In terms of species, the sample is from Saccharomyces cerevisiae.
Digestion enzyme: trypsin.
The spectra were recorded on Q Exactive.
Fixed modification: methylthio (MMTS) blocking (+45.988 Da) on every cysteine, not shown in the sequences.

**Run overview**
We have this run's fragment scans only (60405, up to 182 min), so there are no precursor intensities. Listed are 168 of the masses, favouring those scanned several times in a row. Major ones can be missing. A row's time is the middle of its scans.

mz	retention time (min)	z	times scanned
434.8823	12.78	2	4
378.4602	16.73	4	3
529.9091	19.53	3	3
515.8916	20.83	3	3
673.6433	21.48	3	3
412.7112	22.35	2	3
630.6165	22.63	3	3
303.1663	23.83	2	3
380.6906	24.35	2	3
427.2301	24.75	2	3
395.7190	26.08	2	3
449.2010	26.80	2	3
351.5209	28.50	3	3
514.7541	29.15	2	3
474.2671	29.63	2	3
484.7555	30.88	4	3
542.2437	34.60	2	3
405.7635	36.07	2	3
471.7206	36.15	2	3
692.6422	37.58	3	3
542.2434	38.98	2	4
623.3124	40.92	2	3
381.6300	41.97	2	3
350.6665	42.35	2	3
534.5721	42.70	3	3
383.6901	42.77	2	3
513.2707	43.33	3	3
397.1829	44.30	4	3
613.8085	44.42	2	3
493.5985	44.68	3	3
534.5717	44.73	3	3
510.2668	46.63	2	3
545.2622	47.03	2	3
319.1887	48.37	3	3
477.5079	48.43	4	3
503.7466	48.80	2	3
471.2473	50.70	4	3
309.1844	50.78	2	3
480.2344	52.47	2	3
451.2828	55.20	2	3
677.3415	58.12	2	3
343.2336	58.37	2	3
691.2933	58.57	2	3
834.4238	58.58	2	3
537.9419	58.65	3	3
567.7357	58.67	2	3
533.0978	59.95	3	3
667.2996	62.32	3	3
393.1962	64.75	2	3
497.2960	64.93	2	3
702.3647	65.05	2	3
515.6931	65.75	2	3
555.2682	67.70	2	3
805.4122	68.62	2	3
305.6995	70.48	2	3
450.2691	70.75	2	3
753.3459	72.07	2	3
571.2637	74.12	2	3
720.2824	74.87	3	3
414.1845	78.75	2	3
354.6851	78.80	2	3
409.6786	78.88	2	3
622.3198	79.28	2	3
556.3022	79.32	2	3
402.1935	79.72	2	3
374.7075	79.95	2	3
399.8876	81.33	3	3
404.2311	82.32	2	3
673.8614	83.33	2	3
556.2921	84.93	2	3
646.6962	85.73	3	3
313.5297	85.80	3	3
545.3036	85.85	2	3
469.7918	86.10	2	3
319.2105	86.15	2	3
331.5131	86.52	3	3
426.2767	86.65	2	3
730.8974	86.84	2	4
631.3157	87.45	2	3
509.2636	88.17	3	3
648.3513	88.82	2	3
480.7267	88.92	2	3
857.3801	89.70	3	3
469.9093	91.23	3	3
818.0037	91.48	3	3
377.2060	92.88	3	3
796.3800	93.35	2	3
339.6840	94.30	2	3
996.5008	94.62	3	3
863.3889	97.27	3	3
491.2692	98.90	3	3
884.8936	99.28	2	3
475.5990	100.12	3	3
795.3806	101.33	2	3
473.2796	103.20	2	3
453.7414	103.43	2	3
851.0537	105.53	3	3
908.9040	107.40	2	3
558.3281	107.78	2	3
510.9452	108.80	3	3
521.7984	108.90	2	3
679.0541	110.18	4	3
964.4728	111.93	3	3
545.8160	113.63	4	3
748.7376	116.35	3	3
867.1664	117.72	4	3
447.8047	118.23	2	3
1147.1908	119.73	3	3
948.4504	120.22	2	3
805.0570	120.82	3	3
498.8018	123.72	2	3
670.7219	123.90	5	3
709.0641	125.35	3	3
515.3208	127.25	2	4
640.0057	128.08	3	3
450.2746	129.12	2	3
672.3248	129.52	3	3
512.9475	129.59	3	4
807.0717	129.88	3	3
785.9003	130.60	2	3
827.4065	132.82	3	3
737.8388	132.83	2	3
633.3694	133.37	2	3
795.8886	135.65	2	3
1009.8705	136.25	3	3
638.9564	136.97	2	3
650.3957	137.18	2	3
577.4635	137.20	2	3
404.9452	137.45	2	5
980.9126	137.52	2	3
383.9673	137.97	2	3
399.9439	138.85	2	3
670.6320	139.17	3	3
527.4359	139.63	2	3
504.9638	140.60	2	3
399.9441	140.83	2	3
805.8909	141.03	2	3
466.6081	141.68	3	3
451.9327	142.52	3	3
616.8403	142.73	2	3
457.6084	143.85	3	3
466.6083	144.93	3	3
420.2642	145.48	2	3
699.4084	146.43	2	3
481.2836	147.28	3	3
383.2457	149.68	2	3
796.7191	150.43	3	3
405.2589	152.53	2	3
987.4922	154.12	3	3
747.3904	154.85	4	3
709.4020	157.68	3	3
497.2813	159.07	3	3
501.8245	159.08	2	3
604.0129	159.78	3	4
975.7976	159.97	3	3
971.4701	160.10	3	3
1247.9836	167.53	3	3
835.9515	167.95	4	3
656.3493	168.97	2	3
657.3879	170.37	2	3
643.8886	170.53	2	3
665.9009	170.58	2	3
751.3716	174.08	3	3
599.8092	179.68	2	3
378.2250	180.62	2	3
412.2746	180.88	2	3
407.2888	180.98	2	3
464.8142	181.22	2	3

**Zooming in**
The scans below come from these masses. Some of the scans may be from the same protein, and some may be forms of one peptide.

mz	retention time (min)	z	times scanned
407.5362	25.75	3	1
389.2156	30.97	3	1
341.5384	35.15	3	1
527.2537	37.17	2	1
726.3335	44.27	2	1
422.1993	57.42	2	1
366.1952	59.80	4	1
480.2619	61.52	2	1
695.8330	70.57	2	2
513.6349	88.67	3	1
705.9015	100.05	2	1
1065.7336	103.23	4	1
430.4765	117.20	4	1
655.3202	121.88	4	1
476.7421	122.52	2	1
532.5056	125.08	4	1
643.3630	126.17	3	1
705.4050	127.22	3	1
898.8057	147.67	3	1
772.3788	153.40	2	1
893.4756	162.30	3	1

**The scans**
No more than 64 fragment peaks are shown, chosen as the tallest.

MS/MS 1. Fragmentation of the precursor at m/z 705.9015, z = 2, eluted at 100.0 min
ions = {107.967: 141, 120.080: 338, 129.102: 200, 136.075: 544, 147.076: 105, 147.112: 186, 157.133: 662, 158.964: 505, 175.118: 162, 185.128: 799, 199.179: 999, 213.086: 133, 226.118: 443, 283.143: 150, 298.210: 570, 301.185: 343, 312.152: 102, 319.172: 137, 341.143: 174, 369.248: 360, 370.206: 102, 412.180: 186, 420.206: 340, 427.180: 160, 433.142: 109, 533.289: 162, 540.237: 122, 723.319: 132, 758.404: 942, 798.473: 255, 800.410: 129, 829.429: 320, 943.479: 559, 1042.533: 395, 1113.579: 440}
Ion assignments:
y1-H2O	129.10
y1	147.11
a2	157.13
b2	185.13
PQ internal	226.12
b3	298.21
b4	369.25
y4	420.21
y5	533.29
y7	758.40
y8	829.43
y9	943.48
y10	1042.53
y11	1113.58
First choice: AILAVNAPQISADK (confident, 99%)
Source protein: U3 small nucleolar RNA-associated protein 20 (UTP20, P35194)

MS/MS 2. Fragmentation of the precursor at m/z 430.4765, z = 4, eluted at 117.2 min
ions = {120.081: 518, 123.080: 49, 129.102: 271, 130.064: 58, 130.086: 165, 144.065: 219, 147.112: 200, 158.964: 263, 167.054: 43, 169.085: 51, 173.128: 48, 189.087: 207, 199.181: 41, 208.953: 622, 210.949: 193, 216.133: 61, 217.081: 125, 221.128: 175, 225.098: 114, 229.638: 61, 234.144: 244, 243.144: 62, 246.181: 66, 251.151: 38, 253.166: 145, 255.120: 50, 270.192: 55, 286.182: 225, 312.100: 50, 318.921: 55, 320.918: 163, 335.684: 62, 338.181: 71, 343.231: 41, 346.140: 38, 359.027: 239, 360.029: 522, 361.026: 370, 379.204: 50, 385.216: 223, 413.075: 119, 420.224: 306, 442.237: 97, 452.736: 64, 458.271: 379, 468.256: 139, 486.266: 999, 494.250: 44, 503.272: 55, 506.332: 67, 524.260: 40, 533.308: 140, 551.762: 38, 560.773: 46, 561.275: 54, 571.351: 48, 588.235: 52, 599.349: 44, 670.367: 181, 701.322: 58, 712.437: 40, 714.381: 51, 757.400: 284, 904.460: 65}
Ion assignments:
imm F	120.08
y1-H2O	129.10
y1-NH3	130.09
y1	147.11
DT-CO internal	189.09
y2-H2O	216.13
DT internal	217.08
SH internal	225.10
y2	234.14
HI internal	251.15
b2-NH3	253.17
b2	270.19
y5++	335.68
SHI internal	338.18
y6++	379.20
b3	385.22
y3	420.22
y7++	452.74
a4	458.27
b4-H2O	468.26
b4	486.27
y8-H2O++	494.25
SHIW internal	524.26
y4	533.31
y9-H2O++	551.76
y9++	560.77
y9++ 13C	561.28
a5	571.35
b5	599.35
y5	670.37
b6	714.38
y6	757.40
y7	904.46
First choice: LRDTIDTFSHIWSK (confident, 99%)
Source protein: U3 small nucleolar RNA-associated protein 20 (UTP20, P35194)

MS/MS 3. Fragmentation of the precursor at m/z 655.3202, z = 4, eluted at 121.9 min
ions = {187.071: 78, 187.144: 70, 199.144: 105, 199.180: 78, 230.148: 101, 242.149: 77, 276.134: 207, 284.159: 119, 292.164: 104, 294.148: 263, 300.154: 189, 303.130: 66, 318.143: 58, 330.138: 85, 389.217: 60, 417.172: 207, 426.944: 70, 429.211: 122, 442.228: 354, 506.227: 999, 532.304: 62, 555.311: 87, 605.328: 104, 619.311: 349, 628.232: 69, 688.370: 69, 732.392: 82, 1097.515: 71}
Ion assignments:
b2	199.14
y2-CH4SO	230.15
y2-H2O	276.13
YK internal	292.16
y2	294.15
y4-CH4SO	442.23
y4	506.23
y5-CH4SO	555.31
b5	605.33
y5	619.31
y6	732.39
b9	1097.52
First choice: VVYKDFSEENKDDGFLILPDM[Oxidation]K (fairly confident, 90%)
Source protein: m7GpppX diphosphatase (DCS1, Q06151)

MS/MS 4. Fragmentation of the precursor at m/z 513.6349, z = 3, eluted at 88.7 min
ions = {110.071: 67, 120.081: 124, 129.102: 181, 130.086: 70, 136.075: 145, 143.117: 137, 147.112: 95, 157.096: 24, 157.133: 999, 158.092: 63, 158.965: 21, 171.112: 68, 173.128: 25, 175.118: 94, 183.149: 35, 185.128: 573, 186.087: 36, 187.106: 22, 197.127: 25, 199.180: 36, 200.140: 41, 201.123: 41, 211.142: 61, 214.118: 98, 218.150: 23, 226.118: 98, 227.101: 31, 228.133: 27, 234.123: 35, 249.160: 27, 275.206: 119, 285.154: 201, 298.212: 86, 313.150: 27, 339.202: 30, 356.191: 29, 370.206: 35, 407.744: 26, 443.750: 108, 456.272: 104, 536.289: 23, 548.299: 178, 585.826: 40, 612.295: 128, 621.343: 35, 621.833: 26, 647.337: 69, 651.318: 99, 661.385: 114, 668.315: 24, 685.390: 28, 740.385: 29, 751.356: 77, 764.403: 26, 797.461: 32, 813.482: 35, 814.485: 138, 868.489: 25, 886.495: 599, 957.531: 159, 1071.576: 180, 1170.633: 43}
Compared with scan 1, the neutral mass is about 128.09 Da heavier. Shared peaks include that scan's b2, b3 and y1. Moved by the same mass: scan 1's y4 to 548.30 (y5 here), y5 to 661.39 (y6 here), y7 to 886.50 (y8 here), y8 to 957.53 (y9 here), y9 to 1071.58 (y10 here).
Ion assignments:
y1-H2O	129.10
y1-NH3	130.09
AV-CO internal	143.12
y1	147.11
a2	157.13
NA-CO internal	158.09
AV internal	171.11
IS-CO internal	173.13
b2	185.13
NA internal	186.09
y3-NH3++	187.11
IS internal	201.12
VN internal	214.12
PQ internal	226.12
y2	275.21
AVN internal	285.15
b3	298.21
PQI internal	339.20
AVNA internal	356.19
y8++	443.75
y10++	536.29
y5	548.30
y11++	585.83
PQISAD internal	612.30
y12++	621.34
y6	661.39
y8-H2O	868.49
y8	886.50
y9	957.53
y10	1071.58
y11	1170.63
First choice: AILAVNAPQISADKK (confident, 99%)
Source protein: U3 small nucleolar RNA-associated protein 20 (UTP20, P35194)

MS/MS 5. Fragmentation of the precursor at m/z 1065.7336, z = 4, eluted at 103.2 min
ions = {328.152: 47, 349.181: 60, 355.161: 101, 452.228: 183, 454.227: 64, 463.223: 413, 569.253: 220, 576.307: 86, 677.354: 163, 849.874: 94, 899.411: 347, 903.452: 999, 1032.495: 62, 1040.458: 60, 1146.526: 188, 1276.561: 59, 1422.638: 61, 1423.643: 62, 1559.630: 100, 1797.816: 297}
Ion assignments:
y3	349.18
PQE internal	355.16
y8++	452.23
VPQE internal	454.23
y4	463.22
PQEVD internal	569.25
y5	576.31
y6	677.35
b15++	849.87
b16++	899.41
y8	903.45
y9	1032.50
y10	1146.53
y12	1422.64
y12 13C	1423.64
b16	1797.82
First choice: SNDETKELHQQESTAVPQEVDVNEEFENEPETINSSR via the M+1 peak (fairly confident, 85%)
Source protein: tRNA(Thr) (cytosine(32)-N(3))-methyltransferase (ABP140, Q08641)

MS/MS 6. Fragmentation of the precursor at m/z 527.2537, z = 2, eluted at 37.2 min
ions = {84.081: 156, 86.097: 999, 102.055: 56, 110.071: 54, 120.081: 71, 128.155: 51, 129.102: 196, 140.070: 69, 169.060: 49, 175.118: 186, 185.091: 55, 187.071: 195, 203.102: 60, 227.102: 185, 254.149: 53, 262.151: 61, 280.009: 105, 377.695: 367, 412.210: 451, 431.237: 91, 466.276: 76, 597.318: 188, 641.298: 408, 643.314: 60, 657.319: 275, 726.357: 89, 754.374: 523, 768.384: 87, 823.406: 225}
Ion assignments:
imm K-NH3	84.08
a1	102.06
y1	175.12
a2	203.10
y6++	412.21
y3	466.28
y4	597.32
y5	726.36
y6	823.41
First choice: ETPEMYKR (confident, 99%)
Source protein: m7GpppX diphosphatase (DCS1, Q06151)

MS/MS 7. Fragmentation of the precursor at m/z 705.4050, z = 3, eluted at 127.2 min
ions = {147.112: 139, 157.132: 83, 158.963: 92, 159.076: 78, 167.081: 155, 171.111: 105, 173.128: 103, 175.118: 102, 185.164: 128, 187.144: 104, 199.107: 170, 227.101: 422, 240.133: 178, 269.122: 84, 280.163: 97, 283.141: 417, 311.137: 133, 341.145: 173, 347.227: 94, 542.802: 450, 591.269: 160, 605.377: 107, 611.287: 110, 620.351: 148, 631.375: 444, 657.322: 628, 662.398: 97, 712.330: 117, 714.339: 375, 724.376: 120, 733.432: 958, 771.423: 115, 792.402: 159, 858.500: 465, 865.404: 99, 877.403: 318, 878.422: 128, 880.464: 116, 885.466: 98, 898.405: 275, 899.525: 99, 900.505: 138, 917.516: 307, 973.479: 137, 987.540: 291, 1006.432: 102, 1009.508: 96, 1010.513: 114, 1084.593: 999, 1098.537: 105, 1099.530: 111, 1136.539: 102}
Ion assignments:
y1	147.11
LG internal	171.11
PE-CO internal	199.11
PE internal	227.10
PEN internal	341.15
y3	347.23
y10++	542.80
b5	605.38
y6	631.38
b6	662.40
b7	733.43
y8	858.50
b9	917.52
y9	987.54
y10	1084.59
First choice: ILHQLGAPSIPENLANVSIK (confident, 99%)
Source protein: U3 small nucleolar RNA-associated protein 20 (UTP20, P35194)

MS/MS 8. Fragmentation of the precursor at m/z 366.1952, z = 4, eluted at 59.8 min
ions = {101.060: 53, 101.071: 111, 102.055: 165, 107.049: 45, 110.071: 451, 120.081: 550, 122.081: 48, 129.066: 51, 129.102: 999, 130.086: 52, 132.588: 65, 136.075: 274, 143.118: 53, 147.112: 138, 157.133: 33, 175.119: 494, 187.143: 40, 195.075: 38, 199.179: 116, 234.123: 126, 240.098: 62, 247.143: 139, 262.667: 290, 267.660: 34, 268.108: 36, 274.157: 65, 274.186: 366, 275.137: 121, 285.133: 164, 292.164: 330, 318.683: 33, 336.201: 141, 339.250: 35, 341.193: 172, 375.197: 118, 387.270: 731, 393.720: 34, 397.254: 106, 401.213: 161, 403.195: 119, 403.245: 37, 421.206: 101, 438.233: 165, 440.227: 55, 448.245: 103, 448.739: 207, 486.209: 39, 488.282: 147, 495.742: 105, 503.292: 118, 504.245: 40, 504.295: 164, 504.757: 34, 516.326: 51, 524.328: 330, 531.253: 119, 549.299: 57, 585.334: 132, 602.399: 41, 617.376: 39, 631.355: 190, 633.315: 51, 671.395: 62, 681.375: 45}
Ion assignments:
imm Q	101.07
imm E	102.06
imm H	110.07
imm F	120.08
imm Y	136.08
y1	175.12
y4++	262.67
b2-H2O	274.16
y2	274.19
b4++	275.14
FH internal	285.13
b2	292.16
y5++	336.20
y3	387.27
b3-H2O	403.20
b3	421.21
y7-NH3++	448.74
y4	524.33
b4-H2O	531.25
y5	671.40
First choice: KYEQQNFHLVR (confident, 99%)
Source protein: m7GpppX diphosphatase (DCS1, Q06151)

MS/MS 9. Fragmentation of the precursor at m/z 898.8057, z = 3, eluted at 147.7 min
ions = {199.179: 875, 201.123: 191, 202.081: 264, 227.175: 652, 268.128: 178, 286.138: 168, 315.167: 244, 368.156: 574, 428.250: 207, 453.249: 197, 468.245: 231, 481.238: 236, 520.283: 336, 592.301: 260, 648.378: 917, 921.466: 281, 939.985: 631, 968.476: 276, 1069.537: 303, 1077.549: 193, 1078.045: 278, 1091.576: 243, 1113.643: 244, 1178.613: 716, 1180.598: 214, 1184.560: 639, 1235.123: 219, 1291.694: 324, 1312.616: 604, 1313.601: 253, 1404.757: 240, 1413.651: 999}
Ion assignments:
a2	199.18
IS internal	201.12
SN internal	202.08
b2	227.18
STP-H2O internal	268.13
STP internal	286.14
ISN internal	315.17
b4	428.25
y4	520.28
y5	648.38
y8	921.47
y17++	939.99
y20++	1077.55
y20++ 13C	1078.05
y10	1091.58
y11	1178.61
y12	1291.69
y13	1404.76
First choice: LISNLSSTPM[Oxidation]ETLLSGLSADKPFTR (fairly confident, 90%)
Source protein: Nucleoporin NDC1 (NDC1, P32500)

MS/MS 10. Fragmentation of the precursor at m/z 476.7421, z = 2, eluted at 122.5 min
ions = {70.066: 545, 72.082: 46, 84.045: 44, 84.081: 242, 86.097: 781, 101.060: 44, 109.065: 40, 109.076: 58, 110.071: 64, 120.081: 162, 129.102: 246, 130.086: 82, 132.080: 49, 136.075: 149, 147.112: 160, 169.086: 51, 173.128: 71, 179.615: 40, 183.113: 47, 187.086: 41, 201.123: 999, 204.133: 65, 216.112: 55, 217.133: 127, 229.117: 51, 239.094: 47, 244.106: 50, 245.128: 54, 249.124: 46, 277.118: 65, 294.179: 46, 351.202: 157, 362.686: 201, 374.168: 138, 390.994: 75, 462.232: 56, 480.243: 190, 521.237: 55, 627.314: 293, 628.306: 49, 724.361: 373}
Ion assignments:
imm P	70.07
imm E-H2O	84.05
imm K-NH3	84.08
imm L/I	86.10
imm F	120.08
y1-H2O	129.10
y1-NH3	130.09
y1	147.11
a2	201.12
y2	204.13
PF-CO internal	217.13
b2	229.12
PF internal	245.13
FE-CO internal	249.12
FE internal	277.12
y3	351.20
y6++	362.69
PFE internal	374.17
y4-H2O	462.23
y4	480.24
PFEF internal	521.24
y5	627.31
y6	724.36
First choice: DLPFEFGK (confident, 99%)
Source protein: tRNA(Thr) (cytosine(32)-N(3))-methyltransferase (ABP140, Q08641)

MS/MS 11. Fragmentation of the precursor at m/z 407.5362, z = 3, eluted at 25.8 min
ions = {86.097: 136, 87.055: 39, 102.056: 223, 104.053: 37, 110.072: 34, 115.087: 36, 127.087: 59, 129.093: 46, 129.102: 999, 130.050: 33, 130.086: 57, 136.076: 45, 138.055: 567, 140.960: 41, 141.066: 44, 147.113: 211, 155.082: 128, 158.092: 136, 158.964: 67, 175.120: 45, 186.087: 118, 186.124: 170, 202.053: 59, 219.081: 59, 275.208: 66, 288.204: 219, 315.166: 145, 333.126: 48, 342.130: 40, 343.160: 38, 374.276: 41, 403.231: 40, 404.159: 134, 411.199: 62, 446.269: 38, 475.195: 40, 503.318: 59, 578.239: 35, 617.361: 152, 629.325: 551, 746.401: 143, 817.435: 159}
Ion assignments:
imm N	87.06
imm E	102.06
imm M	104.05
y1-H2O	129.10
y1-NH3	130.09
y1	147.11
b2-CH4SO	155.08
b2	219.08
y2	275.21
b3	333.13
NEV internal	343.16
y3	374.28
b4	404.16
b5-CH4SO	411.20
b5	475.20
y4	503.32
y5	617.36
y6	746.40
y7	817.44
First choice: AM[Oxidation]NAAENEVKK (confident, 99%)
Source protein: Sphingolipid C4-hydroxylase SUR2 (SUR2, P38992)

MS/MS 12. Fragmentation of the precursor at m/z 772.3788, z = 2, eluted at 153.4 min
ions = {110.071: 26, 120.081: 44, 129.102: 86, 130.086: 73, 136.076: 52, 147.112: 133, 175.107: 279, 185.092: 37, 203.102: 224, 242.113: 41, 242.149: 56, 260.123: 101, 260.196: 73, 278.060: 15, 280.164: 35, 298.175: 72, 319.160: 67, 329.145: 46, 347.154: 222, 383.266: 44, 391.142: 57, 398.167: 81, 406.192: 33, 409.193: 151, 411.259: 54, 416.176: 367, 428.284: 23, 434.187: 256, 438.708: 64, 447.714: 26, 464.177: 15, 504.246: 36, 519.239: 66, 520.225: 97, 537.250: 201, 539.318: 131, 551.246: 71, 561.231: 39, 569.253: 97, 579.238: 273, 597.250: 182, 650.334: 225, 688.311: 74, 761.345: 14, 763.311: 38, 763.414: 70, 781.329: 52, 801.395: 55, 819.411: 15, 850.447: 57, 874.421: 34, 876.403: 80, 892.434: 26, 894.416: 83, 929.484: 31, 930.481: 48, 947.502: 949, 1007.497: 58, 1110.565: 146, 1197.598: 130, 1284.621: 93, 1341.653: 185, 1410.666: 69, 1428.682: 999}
Ion assignments:
y1-H2O	129.10
y1-NH3	130.09
y1	147.11
a2	175.11
b2-H2O	185.09
b2	203.10
b3-H2O	242.11
b3	260.12
y2	260.20
a4	319.16
b4-H2O	329.15
b4	347.15
y10	1197.60
y11	1284.62
y12	1341.65
First choice: TTGSMSN[Deamidated]KSNM[Oxidation]KIK (tentative, 45%); or TTGSMSNKSN[Deamidated]M[Oxidation]KIK (doubtful, 25%); or TTGSSMNKSN[Deamidated]M[Oxidation]KIK (doubtful, 5%)
Source protein: Restriction of telomere capping protein 1 (RTC1, Q08281), if the peptide is right

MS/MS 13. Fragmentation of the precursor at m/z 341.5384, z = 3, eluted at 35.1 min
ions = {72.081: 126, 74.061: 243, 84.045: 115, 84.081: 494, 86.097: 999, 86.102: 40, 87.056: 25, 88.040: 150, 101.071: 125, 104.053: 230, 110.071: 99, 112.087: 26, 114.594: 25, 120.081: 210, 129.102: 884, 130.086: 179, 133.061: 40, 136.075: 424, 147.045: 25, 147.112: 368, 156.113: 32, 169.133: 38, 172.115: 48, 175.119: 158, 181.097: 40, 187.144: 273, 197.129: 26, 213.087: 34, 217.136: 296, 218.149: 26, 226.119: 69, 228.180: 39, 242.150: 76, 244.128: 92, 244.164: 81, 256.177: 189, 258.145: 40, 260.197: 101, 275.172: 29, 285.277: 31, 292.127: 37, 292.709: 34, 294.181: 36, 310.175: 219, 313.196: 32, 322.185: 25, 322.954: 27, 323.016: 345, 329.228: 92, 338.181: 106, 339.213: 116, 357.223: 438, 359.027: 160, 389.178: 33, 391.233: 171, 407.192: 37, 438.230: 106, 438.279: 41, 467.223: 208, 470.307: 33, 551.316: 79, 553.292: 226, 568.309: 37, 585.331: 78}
Ion assignments:
imm V	72.08
y1++	74.06
imm K-NH3	84.08
imm L/I	86.10
imm D	88.04
imm R-NH3	112.09
b2-NH3++	120.08
y1-H2O	129.10
y1-NH3	130.09
imm Y	136.08
y1	147.11
a2	228.18
DK internal	244.13
b2	256.18
y2	310.18
a3	329.23
b3-H2O	339.21
b3	357.22
DKY internal	407.19
y3	438.28
b4	470.31
y4	553.29
b5-NH3	568.31
b5	585.33
First choice: RVTIDKYK (confident, 99%)
Source protein: Sphingolipid C4-hydroxylase SUR2 (SUR2, P38992)

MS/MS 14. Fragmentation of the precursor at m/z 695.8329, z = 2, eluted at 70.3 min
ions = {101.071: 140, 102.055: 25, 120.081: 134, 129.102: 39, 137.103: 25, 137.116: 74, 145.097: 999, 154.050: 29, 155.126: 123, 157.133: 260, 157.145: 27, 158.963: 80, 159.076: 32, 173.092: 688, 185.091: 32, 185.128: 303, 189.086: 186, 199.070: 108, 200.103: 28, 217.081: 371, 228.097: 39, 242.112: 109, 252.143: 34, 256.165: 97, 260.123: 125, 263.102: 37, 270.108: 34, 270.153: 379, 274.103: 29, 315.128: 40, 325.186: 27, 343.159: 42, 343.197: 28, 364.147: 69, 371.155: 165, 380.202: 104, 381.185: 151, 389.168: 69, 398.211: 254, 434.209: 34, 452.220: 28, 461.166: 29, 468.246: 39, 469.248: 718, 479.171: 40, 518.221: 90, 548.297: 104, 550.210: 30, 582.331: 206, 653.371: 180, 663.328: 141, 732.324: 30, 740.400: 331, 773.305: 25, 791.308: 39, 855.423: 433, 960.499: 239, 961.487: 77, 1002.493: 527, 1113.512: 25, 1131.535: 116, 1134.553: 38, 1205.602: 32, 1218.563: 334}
Ion assignments: no ion series assigned
First choice: no peptide assigned

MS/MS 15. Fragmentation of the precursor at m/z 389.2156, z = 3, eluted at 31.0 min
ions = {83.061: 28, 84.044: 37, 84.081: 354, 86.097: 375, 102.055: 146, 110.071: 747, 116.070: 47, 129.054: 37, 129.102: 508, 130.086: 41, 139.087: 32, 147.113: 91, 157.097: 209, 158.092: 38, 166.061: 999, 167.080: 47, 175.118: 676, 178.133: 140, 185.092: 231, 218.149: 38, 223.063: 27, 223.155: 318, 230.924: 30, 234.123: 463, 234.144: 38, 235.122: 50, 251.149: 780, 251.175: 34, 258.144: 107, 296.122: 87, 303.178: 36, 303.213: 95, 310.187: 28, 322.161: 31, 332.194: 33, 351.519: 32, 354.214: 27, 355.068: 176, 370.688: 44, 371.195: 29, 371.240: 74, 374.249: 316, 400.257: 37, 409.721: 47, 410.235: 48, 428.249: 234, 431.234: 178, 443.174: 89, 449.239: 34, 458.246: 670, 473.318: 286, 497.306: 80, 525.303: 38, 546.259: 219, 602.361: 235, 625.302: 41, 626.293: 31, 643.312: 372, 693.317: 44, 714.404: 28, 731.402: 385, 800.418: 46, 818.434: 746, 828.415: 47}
Ion assignments:
imm E-H2O	84.04
imm K-NH3	84.08
imm L/I	86.10
imm E	102.06
imm H	110.07
PS-CO internal	157.10
y1-NH3	158.09
PS-H2O internal	167.08
y1	175.12
PS internal	185.09
a2	223.16
b2	251.15
y2	303.21
y9+++	351.52
y3	374.25
y7++	409.72
EVAK internal	428.25
PSEE internal	443.17
y8-H2O++	449.24
y8++	458.25
y4	473.32
y5	602.36
b6	693.32
y6	731.40
y7-H2O	800.42
y7	818.43
First choice: IHPSEEVAKR (confident, 99%)
Source protein: Sphingolipid C4-hydroxylase SUR2 (SUR2, P38992)

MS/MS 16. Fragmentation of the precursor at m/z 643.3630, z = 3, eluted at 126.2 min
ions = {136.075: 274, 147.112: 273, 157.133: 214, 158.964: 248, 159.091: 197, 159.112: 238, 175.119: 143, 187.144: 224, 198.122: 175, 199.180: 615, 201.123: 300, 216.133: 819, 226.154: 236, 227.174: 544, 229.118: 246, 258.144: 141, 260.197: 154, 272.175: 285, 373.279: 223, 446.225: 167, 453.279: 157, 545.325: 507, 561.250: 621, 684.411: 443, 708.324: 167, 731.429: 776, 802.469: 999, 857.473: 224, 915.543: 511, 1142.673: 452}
Ion assignments:
y1	147.11
y3++	187.14
b2-H2O	198.12
II-CO internal	199.18
DI-CO internal	201.12
b2	216.13
PK internal	226.15
II internal	227.17
DI internal	229.12
ASV internal	258.14
y2	260.20
y3	373.28
b4	446.23
PKGGI internal	453.28
y5	545.33
b5	561.25
y14++	684.41
y7	731.43
y8	802.47
y9	915.54
y12	1142.67
First choice: SKTEDPKGGIIASVGDILK (confident, 99%)
Source protein: Nucleoporin NDC1 (NDC1, P32500)

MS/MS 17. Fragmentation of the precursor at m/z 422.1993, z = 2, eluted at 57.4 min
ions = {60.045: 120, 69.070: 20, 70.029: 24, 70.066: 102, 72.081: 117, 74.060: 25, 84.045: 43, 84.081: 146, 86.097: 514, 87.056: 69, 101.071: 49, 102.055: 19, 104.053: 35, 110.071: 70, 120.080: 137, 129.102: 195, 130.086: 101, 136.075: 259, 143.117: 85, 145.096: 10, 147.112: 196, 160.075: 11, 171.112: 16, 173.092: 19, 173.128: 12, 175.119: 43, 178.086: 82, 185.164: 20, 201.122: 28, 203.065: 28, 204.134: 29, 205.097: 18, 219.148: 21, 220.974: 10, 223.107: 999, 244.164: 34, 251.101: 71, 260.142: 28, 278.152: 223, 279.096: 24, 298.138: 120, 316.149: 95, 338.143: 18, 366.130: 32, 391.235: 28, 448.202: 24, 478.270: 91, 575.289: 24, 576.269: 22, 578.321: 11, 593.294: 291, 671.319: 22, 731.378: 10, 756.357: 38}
Ion assignments:
a1	60.05
imm K-NH3	84.08
imm L/I	86.10
imm M	104.05
y1-H2O	129.10
y1-NH3	130.09
imm Y	136.08
y1	147.11
SI-CO internal	173.13
SI internal	201.12
DS internal	203.07
a2	223.11
b2	251.10
y2-H2O	260.14
y2	278.15
YD internal	279.10
DSI-H2O internal	298.14
DSI internal	316.15
b3	366.13
y3	391.24
y4	478.27
y5-H2O	575.29
y5-NH3	576.27
y5	593.29
y6	756.36
First choice: SYDSIMK (confident, 99%)
Source protein: Ras-related protein SEC4 (SEC4, P07560)

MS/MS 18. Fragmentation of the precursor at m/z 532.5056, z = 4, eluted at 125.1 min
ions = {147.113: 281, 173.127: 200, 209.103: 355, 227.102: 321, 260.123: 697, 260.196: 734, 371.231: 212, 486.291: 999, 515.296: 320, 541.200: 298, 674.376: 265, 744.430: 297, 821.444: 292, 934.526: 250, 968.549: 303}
Ion assignments:
y1	147.11
AH internal	209.10
PE internal	227.10
y2	260.20
y3-H2O	371.23
y4	486.29
b6	541.20
y6	674.38
y7	821.44
y8	934.53
First choice: SSHDGGTDDLAHLFSTPEIK (fairly confident, 90%)
Source protein: RHO GTPase-activating protein RGD1 (RGD1, P38339)

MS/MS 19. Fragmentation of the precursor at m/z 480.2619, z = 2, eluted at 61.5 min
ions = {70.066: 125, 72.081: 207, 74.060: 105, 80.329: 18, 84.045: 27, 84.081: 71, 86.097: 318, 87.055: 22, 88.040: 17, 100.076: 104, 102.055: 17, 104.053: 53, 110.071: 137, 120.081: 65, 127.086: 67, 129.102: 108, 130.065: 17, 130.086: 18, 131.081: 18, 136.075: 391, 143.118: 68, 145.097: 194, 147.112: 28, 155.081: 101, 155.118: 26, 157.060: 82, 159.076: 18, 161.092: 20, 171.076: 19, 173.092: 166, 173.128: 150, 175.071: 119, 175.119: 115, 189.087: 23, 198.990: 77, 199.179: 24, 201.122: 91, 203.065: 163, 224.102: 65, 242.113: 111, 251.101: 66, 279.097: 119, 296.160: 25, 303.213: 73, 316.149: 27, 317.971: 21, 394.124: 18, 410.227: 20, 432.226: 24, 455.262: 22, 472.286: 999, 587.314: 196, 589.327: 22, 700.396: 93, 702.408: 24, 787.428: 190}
Ion assignments:
imm P	70.07
imm T	74.06
imm L/I	86.10
imm D	88.04
a2	145.10
b2-H2O	155.08
TS-CO internal	161.09
TS-H2O internal	171.08
b2	173.09
SL-CO internal	173.13
y1	175.12
TS internal	189.09
SL internal	201.12
b3-H2O	242.11
SLD internal	316.15
y4-NH3	455.26
y4	472.29
y5	587.31
y6	700.40
y7	787.43
First choice: ATSLDPSLR (confident, 99%)
Source protein: Nucleoporin NDC1 (NDC1, P32500)

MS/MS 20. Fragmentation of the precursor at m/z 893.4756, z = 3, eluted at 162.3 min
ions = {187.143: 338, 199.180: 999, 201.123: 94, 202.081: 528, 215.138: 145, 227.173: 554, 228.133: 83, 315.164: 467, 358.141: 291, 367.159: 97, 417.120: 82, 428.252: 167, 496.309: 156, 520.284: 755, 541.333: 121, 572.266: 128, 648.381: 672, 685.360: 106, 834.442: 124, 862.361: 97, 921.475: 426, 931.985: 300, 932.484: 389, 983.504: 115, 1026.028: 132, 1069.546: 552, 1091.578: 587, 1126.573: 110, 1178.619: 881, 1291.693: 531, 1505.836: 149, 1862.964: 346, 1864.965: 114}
Compared with scan 9, the neutral mass is about 15.99 Da lighter. Shared peaks include scan 9's b2, b4, y4, y5, y8, y10, y11 and y12. Shifted by that mass, divided by the ion's charge: that scan's y17++ to 931.99, y20++ to 1069.55.
Ion assignments:
TL-CO internal	187.14
a2	199.18
IS internal	201.12
SN internal	202.08
TL internal	215.14
b2	227.17
NL internal	228.13
ISN internal	315.16
PME internal	358.14
b4	428.25
y4	520.28
b5	541.33
y5	648.38
PMETLL internal	685.36
y7	834.44
y8	921.48
y17++	931.99
y17++ 13C	932.48
y19++	1026.03
y20++	1069.55
y10	1091.58
y11	1178.62
y12	1291.69
y14	1505.84
y17	1862.96
First choice: LISNLSSTPMETLLSGLSADKPFTR (confident, 99%)
Source protein: Nucleoporin NDC1 (NDC1, P32500)

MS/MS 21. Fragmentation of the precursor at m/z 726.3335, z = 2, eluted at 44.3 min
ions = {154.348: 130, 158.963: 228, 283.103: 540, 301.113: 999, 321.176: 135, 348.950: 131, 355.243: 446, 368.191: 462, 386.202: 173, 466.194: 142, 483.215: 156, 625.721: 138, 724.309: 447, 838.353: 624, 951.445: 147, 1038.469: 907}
Ion assignments:
b3-H2O	283.10
b3	301.11
y3	321.18
b5-H2O	483.22
y8	724.31
y9	838.35
y10	951.45
y11	1038.47
First choice: EGNISINSGSGN[Deamidated]SSK (fairly confident, 85%)
Source protein: Ras-related protein SEC4 (SEC4, P07560)

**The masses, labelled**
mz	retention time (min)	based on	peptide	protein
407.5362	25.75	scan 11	AM[Oxidation]NAAENEVKK	SUR2
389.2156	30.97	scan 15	IHPSEEVAKR	SUR2
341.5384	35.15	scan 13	RVTIDKYK	SUR2
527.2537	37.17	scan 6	ETPEMYKR	DCS1
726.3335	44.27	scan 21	EGNISINSGSGN[Deamidated]SSK	SEC4
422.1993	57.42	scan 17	SYDSIMK	SEC4
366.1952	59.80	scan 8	KYEQQNFHLVR	DCS1
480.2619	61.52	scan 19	ATSLDPSLR	NDC1
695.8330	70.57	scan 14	not assigned	-
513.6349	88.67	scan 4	AILAVNAPQISADKK	UTP20
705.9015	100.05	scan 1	AILAVNAPQISADK	UTP20
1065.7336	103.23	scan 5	SNDETKELHQQESTAVPQEVDVNEEFENEPETINSSR via the M+1 peak	ABP140
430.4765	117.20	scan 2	LRDTIDTFSHIWSK	UTP20
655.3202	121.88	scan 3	VVYKDFSEENKDDGFLILPDM[Oxidation]K	DCS1
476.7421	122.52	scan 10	DLPFEFGK	ABP140
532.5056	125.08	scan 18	SSHDGGTDDLAHLFSTPEIK	RGD1
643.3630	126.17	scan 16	SKTEDPKGGIIASVGDILK	NDC1
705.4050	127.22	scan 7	ILHQLGAPSIPENLANVSIK	UTP20
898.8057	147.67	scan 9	LISNLSSTPM[Oxidation]ETLLSGLSADKPFTR	NDC1
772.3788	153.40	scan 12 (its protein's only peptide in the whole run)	TTGSMSN[Deamidated]KSNM[Oxidation]KIK (only a guess)	RTC1, if the peptide is right (rests on one peptide)
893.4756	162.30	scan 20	LISNLSSTPMETLLSGLSADKPFTR	NDC1

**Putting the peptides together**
- Scans 1, 2, 4 and 7: 4 peptides of U3 small nucleolar RNA-associated protein 20 (UTP20, P35194). These scans cover residues 736-749, 2280-2299 and 2449-2463 of its 2493 residues.
- Scans 3, 6 and 8: 3 peptides of m7GpppX diphosphatase (DCS1, Q06151). These scans cover residues 126-144 and 175-196 of its 350 residues.
- Scans 5 and 10: 2 peptides of tRNA(Thr) (cytosine(32)-N(3))-methyltransferase (ABP140, Q08641). These scans cover residues 33-69 and 336-343 of its 628 residues.
- Scans 9, 16, 19 and 20: 3 peptides of Nucleoporin NDC1 (NDC1, P32500). These scans cover residues 263-287, 298-306 and 535-553 of its 655 residues.
- Scans 11, 13 and 15: 3 peptides of Sphingolipid C4-hydroxylase SUR2 (SUR2, P38992). These scans cover residues 81-90, 311-318 and 337-347 of its 349 residues.
- Scans 17 and 21: 2 peptides of Ras-related protein SEC4 (SEC4, P07560). These scans cover residues 16-22 and 197-211 of its 215 residues.